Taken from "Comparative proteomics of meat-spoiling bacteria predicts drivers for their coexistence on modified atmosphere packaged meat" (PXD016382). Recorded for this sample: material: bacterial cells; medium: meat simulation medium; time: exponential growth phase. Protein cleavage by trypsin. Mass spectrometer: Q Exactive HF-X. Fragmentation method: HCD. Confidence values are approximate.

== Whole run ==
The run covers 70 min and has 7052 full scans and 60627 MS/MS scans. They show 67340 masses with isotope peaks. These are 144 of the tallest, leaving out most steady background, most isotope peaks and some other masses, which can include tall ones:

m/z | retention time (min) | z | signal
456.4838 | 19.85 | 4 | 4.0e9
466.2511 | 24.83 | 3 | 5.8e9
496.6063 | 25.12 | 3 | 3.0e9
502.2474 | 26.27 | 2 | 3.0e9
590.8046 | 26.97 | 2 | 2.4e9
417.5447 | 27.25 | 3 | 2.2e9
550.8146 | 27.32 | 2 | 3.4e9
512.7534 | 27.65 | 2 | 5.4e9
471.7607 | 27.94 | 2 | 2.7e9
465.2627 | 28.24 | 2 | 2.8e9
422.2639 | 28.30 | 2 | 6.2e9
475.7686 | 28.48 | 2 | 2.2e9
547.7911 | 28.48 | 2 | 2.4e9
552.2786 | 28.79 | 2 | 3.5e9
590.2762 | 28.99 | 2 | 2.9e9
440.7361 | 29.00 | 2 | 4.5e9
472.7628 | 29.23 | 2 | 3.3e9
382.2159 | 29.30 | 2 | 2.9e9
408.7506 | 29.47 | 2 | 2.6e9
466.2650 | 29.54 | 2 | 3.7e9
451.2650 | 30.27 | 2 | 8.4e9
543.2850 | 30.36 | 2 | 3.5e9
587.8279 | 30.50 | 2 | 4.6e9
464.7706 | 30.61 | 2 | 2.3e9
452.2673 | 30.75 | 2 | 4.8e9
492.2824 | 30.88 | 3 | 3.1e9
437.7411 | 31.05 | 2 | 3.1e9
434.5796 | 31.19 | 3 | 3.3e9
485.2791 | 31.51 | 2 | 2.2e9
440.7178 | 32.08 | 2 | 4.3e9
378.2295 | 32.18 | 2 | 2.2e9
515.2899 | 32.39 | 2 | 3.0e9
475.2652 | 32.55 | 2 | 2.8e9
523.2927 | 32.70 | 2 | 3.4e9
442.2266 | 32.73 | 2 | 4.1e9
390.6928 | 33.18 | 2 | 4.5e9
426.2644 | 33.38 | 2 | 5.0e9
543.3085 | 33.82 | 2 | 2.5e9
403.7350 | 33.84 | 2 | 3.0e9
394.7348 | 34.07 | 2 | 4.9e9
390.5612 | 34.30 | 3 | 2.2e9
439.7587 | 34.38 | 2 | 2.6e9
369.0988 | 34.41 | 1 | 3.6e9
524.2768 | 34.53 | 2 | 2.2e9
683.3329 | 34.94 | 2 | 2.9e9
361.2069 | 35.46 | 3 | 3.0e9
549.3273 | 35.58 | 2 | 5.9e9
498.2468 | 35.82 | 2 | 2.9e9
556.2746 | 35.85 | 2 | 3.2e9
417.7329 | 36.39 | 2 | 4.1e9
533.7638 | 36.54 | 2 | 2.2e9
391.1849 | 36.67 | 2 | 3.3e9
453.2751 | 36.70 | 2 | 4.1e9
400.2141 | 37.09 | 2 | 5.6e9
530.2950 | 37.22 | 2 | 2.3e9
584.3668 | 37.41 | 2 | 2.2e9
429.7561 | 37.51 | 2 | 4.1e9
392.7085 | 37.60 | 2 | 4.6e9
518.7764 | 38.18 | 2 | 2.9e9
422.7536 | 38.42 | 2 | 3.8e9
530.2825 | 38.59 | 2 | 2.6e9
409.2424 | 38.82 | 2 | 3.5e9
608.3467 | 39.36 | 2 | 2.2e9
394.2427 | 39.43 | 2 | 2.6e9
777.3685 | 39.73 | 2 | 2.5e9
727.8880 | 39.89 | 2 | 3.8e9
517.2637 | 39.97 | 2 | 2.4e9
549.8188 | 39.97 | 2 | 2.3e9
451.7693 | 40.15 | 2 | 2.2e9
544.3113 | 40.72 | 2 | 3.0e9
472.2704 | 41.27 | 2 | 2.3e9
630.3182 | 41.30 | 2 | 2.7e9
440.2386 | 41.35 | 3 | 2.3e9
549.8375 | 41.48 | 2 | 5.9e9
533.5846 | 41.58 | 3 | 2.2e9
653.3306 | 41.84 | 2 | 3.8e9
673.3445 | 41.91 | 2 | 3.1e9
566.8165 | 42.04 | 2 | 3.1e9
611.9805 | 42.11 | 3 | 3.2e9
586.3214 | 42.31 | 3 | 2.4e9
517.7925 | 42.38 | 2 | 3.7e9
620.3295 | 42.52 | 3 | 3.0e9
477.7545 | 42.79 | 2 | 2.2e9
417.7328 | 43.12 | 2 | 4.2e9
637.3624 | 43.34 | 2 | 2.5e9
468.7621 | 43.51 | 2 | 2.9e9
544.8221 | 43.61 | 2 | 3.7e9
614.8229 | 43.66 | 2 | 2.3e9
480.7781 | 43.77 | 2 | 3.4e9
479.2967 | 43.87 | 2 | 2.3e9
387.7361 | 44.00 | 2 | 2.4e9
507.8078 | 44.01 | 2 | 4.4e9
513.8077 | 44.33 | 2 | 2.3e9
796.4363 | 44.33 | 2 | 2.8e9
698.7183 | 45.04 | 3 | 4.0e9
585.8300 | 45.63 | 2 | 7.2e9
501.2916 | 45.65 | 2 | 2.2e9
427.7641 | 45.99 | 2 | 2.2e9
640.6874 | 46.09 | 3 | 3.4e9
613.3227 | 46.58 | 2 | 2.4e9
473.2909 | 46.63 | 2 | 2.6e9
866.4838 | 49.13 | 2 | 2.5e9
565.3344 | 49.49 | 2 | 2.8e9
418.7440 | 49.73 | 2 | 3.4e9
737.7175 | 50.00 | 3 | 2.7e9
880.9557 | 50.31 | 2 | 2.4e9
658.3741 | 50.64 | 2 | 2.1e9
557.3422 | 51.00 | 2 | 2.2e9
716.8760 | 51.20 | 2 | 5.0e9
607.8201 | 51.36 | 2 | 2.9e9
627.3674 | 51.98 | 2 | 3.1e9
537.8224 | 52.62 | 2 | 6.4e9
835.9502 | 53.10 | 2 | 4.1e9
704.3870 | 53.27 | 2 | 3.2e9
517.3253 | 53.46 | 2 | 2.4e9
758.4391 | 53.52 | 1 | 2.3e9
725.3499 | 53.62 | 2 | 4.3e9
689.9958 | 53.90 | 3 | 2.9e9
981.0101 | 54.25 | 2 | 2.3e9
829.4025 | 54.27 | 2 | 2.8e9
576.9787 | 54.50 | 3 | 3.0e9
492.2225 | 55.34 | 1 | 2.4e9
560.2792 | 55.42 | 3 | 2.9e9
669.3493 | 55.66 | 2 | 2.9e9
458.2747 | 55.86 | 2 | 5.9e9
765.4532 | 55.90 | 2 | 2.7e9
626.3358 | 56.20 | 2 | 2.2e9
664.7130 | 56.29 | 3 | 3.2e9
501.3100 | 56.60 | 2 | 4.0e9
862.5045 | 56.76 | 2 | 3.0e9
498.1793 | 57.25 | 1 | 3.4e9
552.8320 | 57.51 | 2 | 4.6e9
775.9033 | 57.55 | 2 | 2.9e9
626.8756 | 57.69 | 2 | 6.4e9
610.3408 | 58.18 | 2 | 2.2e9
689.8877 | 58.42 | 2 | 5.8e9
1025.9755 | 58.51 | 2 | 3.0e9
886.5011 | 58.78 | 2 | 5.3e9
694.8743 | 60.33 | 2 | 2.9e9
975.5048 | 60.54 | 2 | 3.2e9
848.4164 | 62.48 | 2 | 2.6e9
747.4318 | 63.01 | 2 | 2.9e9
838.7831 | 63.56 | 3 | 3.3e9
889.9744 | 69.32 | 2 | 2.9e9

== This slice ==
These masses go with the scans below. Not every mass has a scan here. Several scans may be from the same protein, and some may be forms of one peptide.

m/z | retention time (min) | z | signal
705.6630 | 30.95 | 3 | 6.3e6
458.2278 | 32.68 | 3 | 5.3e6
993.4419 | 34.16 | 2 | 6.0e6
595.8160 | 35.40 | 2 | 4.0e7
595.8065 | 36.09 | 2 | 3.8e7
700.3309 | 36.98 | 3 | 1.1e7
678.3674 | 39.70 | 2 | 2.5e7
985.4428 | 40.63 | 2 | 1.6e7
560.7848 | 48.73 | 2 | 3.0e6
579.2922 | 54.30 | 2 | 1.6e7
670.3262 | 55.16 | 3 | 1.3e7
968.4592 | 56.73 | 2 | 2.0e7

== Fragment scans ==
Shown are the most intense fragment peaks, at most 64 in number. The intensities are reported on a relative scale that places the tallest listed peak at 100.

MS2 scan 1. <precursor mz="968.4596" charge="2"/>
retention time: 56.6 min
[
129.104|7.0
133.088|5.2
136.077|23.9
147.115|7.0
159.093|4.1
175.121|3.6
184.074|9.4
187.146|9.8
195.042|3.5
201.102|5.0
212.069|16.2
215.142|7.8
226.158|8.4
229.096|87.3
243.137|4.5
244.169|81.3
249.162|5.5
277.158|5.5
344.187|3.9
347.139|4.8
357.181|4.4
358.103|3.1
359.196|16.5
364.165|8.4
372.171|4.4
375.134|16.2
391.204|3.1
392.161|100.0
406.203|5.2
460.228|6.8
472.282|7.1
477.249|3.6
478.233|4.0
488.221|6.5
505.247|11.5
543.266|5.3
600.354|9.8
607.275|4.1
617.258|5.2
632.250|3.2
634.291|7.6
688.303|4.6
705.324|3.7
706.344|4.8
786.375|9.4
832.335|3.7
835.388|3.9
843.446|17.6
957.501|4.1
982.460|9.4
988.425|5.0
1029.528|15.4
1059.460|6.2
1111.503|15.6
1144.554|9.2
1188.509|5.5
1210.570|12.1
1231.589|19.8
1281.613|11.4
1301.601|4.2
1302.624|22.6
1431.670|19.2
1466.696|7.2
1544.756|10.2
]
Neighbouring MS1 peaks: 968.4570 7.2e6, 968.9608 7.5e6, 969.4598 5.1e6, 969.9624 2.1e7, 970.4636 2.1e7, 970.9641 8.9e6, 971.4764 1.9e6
Assigned peaks: [(129.104, "y1-H2O"), (136.077, "imm. Y"), (147.115, "y1"), (159.093, "imm. W"), (201.102, "a2"), (212.069, "b2-NH3"), (215.142, "int. LE-CO"), (226.158, "y2-H2O"), (229.096, "b2"), (243.137, "int. LE"), (244.169, "y2"), (249.162, "int. YL-CO"), (277.158, "int. YL"), (357.181, "int. QID"), (359.196, "y3"), (364.165, "a3"), (372.171, "int. GWQ"), (375.134, "b3-NH3"), (391.204, "int. NYL"), (392.161, "b3"), (406.203, "int. YLE"), (472.282, "y4"), (477.249, "a4"), (488.221, "b4-NH3"), (505.247, "b4"), (543.266, "int. WQID"), (617.258, "b5-NH3"), (634.291, "b5"), (688.303, "b6-NH3"), (705.324, "b6"), (843.446, "y7"), (1029.528, "y8"), (1144.554, "y9"), (1231.589, "y10"), (1302.624, "y11"), (1431.670, "y12"), (1544.756, "y13")]
Candidate: NNYLEASDWGWQIDPK
Conf.: very high

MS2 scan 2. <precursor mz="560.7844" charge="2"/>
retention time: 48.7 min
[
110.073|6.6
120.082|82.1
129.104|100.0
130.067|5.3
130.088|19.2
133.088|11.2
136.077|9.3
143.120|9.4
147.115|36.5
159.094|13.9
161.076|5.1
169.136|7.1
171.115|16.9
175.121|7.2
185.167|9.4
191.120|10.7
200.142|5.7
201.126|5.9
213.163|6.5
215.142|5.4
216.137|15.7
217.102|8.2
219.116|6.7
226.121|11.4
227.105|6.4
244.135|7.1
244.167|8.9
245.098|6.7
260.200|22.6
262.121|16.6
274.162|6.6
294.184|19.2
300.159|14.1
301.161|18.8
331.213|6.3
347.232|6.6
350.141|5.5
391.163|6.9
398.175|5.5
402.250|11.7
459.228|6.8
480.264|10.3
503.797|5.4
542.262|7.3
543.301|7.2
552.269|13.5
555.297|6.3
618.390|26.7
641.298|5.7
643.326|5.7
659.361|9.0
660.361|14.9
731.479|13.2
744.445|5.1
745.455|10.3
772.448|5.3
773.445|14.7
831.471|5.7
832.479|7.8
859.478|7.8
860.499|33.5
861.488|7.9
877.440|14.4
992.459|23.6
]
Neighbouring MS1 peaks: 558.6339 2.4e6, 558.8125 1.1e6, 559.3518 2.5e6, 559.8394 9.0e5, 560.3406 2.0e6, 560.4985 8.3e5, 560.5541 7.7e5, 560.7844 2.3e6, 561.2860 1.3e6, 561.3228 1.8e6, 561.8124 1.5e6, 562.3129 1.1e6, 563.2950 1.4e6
Assigned peaks: [(120.082, "imm. F"), (129.104, "y1-H2O"), (130.088, "y1-NH3"), (136.077, "imm. Y"), (147.115, "y1"), (159.094, "imm. W"), (216.137, "a2"), (226.121, "b2-H2O"), (227.105, "b2-NH3"), (244.135, "b2"), (294.184, "y2"), (398.175, "int. SFY"), (480.264, "y3"), (552.269, "parent-NH3++"), (641.298, "b5"), (643.326, "y4"), (877.440, "y6"), (992.459, "y7")]
Candidate: KDSFYWFK
Conf.: very high

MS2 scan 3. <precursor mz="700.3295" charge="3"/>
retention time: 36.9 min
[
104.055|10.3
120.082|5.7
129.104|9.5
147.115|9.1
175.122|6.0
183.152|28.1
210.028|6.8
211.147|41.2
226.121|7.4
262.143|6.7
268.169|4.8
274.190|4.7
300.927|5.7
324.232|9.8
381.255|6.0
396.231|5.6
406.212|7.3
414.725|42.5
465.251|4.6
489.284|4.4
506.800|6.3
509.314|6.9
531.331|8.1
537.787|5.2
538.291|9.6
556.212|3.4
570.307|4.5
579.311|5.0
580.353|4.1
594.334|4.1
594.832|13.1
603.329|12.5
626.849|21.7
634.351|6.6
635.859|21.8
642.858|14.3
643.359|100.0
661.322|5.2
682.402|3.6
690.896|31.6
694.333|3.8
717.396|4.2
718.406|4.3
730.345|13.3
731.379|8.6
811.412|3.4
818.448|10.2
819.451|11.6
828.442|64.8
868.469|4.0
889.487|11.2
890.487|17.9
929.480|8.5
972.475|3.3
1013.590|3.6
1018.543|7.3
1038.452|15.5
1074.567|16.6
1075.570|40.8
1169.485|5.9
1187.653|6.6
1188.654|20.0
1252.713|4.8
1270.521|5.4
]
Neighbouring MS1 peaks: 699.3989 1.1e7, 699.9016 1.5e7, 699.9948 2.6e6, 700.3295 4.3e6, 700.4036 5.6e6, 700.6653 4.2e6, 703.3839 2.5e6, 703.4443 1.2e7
Assigned peaks: [(104.055, "imm. M"), (120.082, "imm. F"), (175.122, "y1"), (226.121, "b2-NH3"), (274.190, "y2"), (406.212, "y7-NH3++"), (414.725, "y7++"), (465.251, "y8++"), (489.284, "y4"), (603.329, "y5"), (661.322, "b6"), (731.379, "y6"), (811.412, "y7-NH3"), (828.442, "y7"), (929.480, "y8"), (1038.452, "b9"), (1169.485, "b10")]
Candidate: KNSETTFDDMTPQNSQVR with an M+1 precursor
Conf.: very high

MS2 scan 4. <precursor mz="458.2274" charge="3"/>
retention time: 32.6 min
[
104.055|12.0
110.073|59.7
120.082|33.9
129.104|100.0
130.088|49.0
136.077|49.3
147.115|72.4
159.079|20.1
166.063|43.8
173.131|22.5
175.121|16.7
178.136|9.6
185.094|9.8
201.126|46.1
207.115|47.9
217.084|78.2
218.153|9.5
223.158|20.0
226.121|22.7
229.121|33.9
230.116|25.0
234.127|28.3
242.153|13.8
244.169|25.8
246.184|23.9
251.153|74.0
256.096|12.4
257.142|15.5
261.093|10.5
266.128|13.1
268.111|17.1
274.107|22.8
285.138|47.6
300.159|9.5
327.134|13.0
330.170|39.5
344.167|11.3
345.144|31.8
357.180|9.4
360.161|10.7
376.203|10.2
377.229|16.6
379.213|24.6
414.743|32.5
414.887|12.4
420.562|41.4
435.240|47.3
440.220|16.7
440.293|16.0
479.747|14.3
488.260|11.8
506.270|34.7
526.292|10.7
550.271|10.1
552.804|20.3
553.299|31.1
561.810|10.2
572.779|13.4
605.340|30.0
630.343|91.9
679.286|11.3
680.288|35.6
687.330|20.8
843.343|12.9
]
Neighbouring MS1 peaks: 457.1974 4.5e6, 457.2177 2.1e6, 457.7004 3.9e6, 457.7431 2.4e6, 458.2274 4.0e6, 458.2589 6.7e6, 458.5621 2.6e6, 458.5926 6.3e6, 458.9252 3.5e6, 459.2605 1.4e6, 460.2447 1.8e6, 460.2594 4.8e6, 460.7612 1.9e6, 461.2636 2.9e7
Assigned peaks: [(110.073, "imm. H"), (136.077, "imm. Y"), (175.121, "y1"), (201.126, "a2"), (229.121, "b2"), (300.159, "b3"), (344.167, "y5++"), (435.240, "y3"), (479.747, "y8++"), (550.271, "y4"), (572.779, "y10++"), (687.330, "y5")]
Candidate: VEADGTIHDPYR
Conf.: very high
Probably mixed in: LHQFNKVEMVK (3+), giving y1 147.115, y2 246.184, b2 251.153, y3 377.229, b3 379.213, y4 506.270, y5 605.340

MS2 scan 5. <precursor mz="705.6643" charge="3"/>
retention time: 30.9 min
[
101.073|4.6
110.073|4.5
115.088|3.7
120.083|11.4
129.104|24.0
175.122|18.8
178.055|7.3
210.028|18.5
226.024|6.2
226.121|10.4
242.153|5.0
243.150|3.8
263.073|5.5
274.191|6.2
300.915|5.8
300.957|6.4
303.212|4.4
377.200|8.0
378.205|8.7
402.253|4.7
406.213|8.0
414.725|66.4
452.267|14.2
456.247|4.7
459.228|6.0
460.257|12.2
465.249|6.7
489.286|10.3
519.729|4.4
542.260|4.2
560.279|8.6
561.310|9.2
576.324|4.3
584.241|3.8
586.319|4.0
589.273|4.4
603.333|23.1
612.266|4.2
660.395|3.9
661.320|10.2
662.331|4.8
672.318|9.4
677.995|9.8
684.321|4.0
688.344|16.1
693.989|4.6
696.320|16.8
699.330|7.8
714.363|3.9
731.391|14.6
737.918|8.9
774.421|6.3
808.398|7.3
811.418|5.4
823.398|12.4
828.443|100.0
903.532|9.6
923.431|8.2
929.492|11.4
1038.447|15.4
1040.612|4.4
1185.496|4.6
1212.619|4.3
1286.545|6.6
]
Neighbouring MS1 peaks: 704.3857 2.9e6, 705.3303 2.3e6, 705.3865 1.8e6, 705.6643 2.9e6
Assigned peaks: [(101.073, "imm. Q"), (120.083, "imm. F"), (175.122, "y1"), (226.121, "b2-NH3"), (243.150, "b2"), (263.073, "int. DM(ox)"), (274.191, "y2"), (402.253, "y3"), (406.213, "y7-NH3++"), (414.725, "y7++"), (456.247, "y8-H2O++"), (459.228, "b4"), (465.249, "y8++"), (489.286, "y4"), (519.729, "b9++"), (542.260, "b5-H2O"), (560.279, "b5"), (584.241, "b10-H2O++"), (603.333, "y5"), (661.320, "b6"), (699.330, "parent-H2O+++"), (714.363, "y6-NH3"), (731.391, "y6"), (808.398, "b7"), (811.418, "y7-NH3"), (828.443, "y7"), (923.431, "b8"), (929.492, "y8"), (1038.447, "b9"), (1185.496, "b10"), (1286.545, "b11")]
Candidate: KNSETTFDDM(ox)TPQNSQVR with an M+1 precursor
Conf.: very high

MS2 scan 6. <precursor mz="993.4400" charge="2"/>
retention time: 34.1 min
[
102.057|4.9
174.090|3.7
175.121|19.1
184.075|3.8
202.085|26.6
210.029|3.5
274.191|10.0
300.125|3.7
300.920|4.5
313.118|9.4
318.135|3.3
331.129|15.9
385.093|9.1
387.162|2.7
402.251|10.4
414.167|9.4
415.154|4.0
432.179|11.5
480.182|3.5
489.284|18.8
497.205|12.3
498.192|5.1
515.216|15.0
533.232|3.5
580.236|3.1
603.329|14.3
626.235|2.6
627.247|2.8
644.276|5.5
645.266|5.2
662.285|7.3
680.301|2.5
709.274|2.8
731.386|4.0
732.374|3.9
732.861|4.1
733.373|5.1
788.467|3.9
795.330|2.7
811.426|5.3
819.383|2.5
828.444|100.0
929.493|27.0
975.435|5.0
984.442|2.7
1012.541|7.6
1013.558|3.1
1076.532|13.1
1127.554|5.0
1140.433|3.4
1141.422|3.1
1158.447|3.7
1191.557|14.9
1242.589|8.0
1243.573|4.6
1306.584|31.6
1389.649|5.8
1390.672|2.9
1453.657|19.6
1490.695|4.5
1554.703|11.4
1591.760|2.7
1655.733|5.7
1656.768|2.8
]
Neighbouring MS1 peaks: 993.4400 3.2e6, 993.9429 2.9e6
Assigned peaks: [(102.057, "imm. E"), (174.090, "a2"), (175.121, "y1"), (184.075, "b2-H2O"), (202.085, "b2"), (274.191, "y2"), (300.125, "int. SET-H2O"), (313.118, "b3-H2O"), (318.135, "int. SET"), (331.129, "b3"), (402.251, "y3"), (414.167, "b4-H2O"), (415.154, "b4-NH3"), (432.179, "b4"), (489.284, "y4"), (515.216, "b5-H2O"), (533.232, "b5"), (603.329, "y5"), (662.285, "b6-H2O"), (680.301, "b6"), (731.386, "y6"), (795.330, "b7"), (819.383, "y14-H2O++"), (828.444, "y7"), (929.493, "y8"), (984.442, "parent-H2O++"), (1076.532, "y9"), (1127.554, "y10-CH4SO"), (1140.433, "b10-H2O"), (1141.422, "b10-NH3"), (1158.447, "b10"), (1191.557, "y10"), (1242.589, "y11-CH4SO"), (1306.584, "y11"), (1389.649, "y12-CH4SO"), (1453.657, "y12"), (1554.703, "y13"), (1591.760, "y14-CH4SO")]
Candidate: NSETTFDDM(ox)TPQNSQVR
Conf.: very high

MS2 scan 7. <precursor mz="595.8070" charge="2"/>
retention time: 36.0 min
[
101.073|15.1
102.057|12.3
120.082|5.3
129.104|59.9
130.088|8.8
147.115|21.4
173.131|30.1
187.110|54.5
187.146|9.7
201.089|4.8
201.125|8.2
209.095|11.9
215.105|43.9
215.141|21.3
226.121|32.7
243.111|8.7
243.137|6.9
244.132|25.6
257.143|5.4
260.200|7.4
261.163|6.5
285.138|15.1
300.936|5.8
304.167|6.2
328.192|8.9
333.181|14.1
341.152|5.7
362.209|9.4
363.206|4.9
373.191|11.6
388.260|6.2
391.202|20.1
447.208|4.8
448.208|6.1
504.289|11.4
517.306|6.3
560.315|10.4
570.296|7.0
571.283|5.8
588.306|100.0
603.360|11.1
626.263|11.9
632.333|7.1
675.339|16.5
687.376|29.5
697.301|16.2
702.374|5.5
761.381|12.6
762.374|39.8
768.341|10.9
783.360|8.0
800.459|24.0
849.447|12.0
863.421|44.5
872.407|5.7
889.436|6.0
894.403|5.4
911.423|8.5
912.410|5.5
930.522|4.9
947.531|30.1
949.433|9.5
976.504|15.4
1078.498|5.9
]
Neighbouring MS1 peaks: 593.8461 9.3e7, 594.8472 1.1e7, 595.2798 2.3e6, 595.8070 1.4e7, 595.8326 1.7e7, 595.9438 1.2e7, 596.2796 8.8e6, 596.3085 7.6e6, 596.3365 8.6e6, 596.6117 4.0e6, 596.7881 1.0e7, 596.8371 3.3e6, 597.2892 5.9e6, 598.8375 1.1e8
Assigned peaks: [(102.057, "imm. E"), (129.104, "y1-H2O"), (130.088, "y1-NH3"), (147.115, "y1"), (187.110, "a2"), (215.105, "b2"), (260.200, "y2"), (328.192, "b3"), (560.315, "y5"), (675.339, "y6"), (762.374, "y7"), (863.421, "y8"), (976.504, "y9")]
Candidate: DVITSN(deam)GENLK
Conf.: high

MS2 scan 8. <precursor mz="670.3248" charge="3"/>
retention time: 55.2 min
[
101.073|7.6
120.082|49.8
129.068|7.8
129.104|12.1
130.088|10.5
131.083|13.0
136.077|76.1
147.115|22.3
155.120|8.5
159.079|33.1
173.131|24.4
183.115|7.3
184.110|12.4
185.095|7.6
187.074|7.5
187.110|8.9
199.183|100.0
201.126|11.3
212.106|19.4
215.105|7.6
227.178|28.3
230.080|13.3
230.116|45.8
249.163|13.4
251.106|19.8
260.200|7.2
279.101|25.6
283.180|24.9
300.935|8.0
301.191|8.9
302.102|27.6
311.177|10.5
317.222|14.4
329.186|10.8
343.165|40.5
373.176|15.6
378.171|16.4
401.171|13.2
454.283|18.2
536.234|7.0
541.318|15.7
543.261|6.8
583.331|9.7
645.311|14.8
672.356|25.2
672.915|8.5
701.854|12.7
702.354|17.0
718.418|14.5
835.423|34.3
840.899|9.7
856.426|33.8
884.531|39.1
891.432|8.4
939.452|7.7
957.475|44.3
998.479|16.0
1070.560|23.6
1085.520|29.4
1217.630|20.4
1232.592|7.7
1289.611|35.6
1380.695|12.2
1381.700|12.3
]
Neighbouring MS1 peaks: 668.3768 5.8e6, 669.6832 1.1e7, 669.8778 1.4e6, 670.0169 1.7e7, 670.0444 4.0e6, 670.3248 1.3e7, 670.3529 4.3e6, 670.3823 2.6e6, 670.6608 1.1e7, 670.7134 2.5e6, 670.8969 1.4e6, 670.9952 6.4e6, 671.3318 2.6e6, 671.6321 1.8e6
Assigned peaks: [(101.073, "a2"), (120.082, "imm. F"), (129.068, "b2"), (129.104, "y1-H2O"), (130.088, "y1-NH3"), (131.083, "int. GT-CO"), (136.077, "imm. Y"), (147.115, "y1"), (159.079, "int. GT"), (173.131, "int. TV-CO"), (183.115, "int. TV-H2O"), (187.110, "int. VD-CO"), (201.126, "int. TV"), (212.106, "b3-H2O"), (215.105, "int. VD"), (230.116, "b3"), (251.106, "int. SY"), (279.101, "int. DY"), (301.191, "a4"), (311.177, "b4-H2O"), (317.222, "y3"), (329.186, "b4"), (373.176, "int. GTVD"), (378.171, "int. VDY"), (454.283, "y4"), (541.318, "y5"), (543.261, "y9++"), (645.311, "y11++"), (672.356, "y6"), (701.854, "y12++"), (702.354, "b7-H2O"), (835.423, "y7"), (840.899, "y14++"), (998.479, "y8"), (1085.520, "y9"), (1232.592, "y10"), (1289.611, "y11")]
Candidate: AGTVDYIGFSYYMSHAVK
Conf.: high

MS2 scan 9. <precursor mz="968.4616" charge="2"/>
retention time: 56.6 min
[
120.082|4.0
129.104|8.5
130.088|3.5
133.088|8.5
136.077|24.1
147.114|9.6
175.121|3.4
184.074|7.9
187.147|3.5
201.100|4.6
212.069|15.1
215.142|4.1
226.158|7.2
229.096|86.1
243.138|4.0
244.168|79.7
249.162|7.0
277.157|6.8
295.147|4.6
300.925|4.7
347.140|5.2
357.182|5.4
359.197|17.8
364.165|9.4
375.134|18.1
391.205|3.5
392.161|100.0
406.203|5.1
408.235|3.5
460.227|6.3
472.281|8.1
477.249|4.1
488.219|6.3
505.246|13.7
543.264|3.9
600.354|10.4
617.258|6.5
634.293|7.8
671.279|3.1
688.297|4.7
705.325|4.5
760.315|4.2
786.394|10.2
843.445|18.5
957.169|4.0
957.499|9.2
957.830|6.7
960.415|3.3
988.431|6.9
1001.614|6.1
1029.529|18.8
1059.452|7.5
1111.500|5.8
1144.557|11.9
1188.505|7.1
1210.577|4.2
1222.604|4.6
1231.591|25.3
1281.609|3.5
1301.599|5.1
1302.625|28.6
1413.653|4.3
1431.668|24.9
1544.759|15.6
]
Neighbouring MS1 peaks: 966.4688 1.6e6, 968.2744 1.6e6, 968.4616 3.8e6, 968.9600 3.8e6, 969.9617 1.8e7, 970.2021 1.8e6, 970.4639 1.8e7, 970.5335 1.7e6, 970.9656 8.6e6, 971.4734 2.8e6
Same precursor as scan 1 and at about the same time. Shared peaks include scan 1's y4, y7, y8, y9, y10, y11, y12 and y13.
Assigned peaks: [(129.104, "y1-H2O"), (130.088, "y1-NH3"), (136.077, "imm. Y"), (147.114, "y1"), (201.100, "a2"), (212.069, "b2-NH3"), (215.142, "int. LE-CO"), (226.158, "y2-H2O"), (229.096, "b2"), (243.138, "int. LE"), (244.168, "y2"), (249.162, "int. YL-CO"), (277.157, "int. YL"), (357.182, "int. QID"), (359.197, "y3"), (364.165, "a3"), (375.134, "b3-NH3"), (391.205, "int. NYL"), (392.161, "b3"), (406.203, "int. YLE"), (472.281, "y4"), (477.249, "a4"), (488.219, "b4-NH3"), (505.246, "b4"), (543.264, "int. WQID"), (617.258, "b5-NH3"), (634.293, "b5"), (688.297, "b6-NH3"), (705.325, "b6"), (843.445, "y7"), (1029.529, "y8"), (1144.557, "y9"), (1231.591, "y10"), (1302.625, "y11"), (1413.653, "y12-H2O"), (1431.668, "y12"), (1544.759, "y13")]
Candidate: NNYLEASDWGWQIDPK
Conf.: very high

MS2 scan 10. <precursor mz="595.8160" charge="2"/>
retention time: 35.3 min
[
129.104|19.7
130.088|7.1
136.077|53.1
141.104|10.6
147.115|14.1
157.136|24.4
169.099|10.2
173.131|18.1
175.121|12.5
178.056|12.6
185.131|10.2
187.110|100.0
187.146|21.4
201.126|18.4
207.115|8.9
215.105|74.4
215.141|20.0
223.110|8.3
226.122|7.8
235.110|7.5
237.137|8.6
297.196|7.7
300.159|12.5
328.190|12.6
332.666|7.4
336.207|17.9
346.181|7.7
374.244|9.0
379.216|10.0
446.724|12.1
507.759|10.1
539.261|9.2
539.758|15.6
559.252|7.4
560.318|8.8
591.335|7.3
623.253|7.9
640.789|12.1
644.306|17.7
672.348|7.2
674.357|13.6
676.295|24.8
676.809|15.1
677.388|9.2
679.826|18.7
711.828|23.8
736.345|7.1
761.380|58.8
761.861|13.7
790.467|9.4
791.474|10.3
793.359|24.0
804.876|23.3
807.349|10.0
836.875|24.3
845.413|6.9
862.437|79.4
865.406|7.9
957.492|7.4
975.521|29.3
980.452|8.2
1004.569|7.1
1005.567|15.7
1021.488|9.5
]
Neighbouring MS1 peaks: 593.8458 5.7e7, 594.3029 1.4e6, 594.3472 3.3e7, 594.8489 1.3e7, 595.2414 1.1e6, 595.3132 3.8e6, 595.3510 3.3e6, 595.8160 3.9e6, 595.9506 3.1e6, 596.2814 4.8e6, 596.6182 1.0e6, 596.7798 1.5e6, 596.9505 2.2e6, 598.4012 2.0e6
Assigned peaks: [(129.104, "y1-H2O"), (130.088, "y1-NH3"), (147.115, "y1"), (187.110, "a2"), (215.105, "b2"), (328.190, "b3"), (374.244, "y3"), (674.357, "y6"), (845.413, "y8-NH3"), (862.437, "y8"), (975.521, "y9")]
Candidate: DVITSNGENLK with an M+1 precursor
Conf.: very high

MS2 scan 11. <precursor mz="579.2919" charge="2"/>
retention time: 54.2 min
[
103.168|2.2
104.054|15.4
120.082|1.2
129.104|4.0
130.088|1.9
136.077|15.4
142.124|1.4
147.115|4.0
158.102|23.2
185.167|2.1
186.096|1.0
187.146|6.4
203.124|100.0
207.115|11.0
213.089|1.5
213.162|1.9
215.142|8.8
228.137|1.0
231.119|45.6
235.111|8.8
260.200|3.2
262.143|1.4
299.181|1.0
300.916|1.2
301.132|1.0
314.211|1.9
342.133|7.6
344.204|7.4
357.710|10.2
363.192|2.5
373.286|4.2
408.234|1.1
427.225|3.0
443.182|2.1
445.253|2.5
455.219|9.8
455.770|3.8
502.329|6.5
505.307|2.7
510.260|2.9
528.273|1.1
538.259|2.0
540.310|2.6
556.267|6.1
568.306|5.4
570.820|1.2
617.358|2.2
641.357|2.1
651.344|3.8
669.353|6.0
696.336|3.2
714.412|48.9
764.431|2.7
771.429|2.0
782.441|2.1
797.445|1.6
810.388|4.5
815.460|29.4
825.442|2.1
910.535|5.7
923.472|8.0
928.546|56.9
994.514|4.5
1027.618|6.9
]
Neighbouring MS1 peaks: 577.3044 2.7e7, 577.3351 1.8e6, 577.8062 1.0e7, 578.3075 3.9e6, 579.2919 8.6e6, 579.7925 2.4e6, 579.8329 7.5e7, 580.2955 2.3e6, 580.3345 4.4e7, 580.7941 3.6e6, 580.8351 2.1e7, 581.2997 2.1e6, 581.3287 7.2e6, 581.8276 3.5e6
Assigned peaks: [(120.082, "imm. F"), (129.104, "y1-H2O"), (130.088, "y1-NH3"), (136.077, "imm. Y"), (147.115, "y1"), (207.115, "a2"), (235.111, "b2"), (262.143, "y2"), (363.192, "y3"), (510.260, "y4"), (810.388, "y6"), (923.472, "y7"), (994.514, "y8")]
Candidate: YALNWFTDK
Conf.: high
Probably mixed in: MVLTPDEILK (2+), giving b2 231.119, y2 260.200, b3 344.204, y3 373.286, b4 445.253, y4 502.329, y5 617.358, y6 714.412, y7 815.460, y8 928.546, y9 1027.618

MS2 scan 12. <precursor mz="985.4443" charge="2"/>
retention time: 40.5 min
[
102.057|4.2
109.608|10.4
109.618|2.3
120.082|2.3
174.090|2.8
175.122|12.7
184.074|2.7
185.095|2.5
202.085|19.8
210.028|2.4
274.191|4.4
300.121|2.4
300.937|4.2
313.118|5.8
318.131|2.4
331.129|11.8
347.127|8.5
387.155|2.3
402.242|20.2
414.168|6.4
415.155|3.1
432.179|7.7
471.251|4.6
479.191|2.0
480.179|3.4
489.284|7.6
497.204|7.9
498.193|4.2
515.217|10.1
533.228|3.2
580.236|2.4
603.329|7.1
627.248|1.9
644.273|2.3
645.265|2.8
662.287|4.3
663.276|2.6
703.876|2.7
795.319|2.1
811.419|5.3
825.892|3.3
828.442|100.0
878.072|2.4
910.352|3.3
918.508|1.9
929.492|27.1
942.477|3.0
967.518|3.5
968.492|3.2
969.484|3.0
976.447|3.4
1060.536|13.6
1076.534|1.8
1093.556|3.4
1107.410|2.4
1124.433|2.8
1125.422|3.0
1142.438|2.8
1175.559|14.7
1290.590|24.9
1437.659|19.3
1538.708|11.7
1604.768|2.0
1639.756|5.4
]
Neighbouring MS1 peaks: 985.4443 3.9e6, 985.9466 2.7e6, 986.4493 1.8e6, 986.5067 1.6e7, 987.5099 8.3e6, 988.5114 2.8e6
Relative to scan 6, this peptide measures about 15.99 Da lighter. Recurring here: scan 6's b5, b7, y1, y2, y4, y5, y7 and y8. Shifted by that mass: scan 6's b10 to 1142.438, y9 to 1060.536, y10 to 1175.559, y11 to 1290.590, y12 to 1437.659.
Assigned peaks: [(102.057, "imm. E"), (120.082, "imm. F"), (174.090, "a2"), (175.122, "y1"), (184.074, "b2-H2O"), (202.085, "b2"), (274.191, "y2"), (300.121, "int. SET-H2O"), (313.118, "b3-H2O"), (318.131, "int. SET"), (331.129, "b3"), (414.168, "b4-H2O"), (415.155, "b4-NH3"), (432.179, "b4"), (489.284, "y4"), (515.217, "b5-H2O"), (533.228, "b5"), (603.329, "y5"), (662.287, "b6-H2O"), (663.276, "b6-NH3"), (795.319, "b7"), (811.419, "y7-NH3"), (828.442, "y7"), (910.352, "b8"), (929.492, "y8"), (976.447, "parent-H2O++"), (1060.536, "y9"), (1124.433, "b10-H2O"), (1125.422, "b10-NH3"), (1142.438, "b10"), (1175.559, "y10"), (1290.590, "y11"), (1437.659, "y12"), (1538.708, "y13"), (1639.756, "y14")]
Candidate: NSETTFDDMTPQNSQVR
Conf.: very high

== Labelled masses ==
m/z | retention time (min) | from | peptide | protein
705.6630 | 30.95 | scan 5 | KNSETTFDDM(ox)TPQNSQVR with an M+1 precursor | 6-phospho-beta-glucosidase (A0AB35FY45)
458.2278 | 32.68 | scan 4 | VEADGTIHDPYR | 6-phospho-beta-glucosidase (A0AB35FY45)
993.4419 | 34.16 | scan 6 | NSETTFDDM(ox)TPQNSQVR | 6-phospho-beta-glucosidase (A0AB35FY45)
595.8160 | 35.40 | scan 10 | DVITSNGENLK with an M+1 precursor | 6-phospho-beta-glucosidase (A0AB35FY45)
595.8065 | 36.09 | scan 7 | DVITSN(deam)GENLK | 6-phospho-beta-glucosidase (A0AB35FY45)
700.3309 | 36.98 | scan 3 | KNSETTFDDMTPQNSQVR with an M+1 precursor | 6-phospho-beta-glucosidase (A0AB35FY45)
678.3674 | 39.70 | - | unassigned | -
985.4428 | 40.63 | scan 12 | NSETTFDDMTPQNSQVR | 6-phospho-beta-glucosidase (A0AB35FY45)
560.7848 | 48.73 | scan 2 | KDSFYWFK | 6-phospho-beta-glucosidase (A0AB35FY45)
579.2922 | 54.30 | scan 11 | YALNWFTDK | 6-phospho-beta-glucosidase (A0AB35FY45)
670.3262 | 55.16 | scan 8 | AGTVDYIGFSYYMSHAVK | 6-phospho-beta-glucosidase (A0AB35FY45)
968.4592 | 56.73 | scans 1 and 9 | NNYLEASDWGWQIDPK | 6-phospho-beta-glucosidase (A0AB35FY45)

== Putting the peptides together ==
- Scans 1, 2, 3, 4, 5, 6, 7, 8, 9, 10, 11 and 12: 8 peptides of 6-phospho-beta-glucosidase (KII88_03065, A0AB35FY45). These scans cover residues 303-354, 358-366, 384-395 and 460-478 of its 478 residues.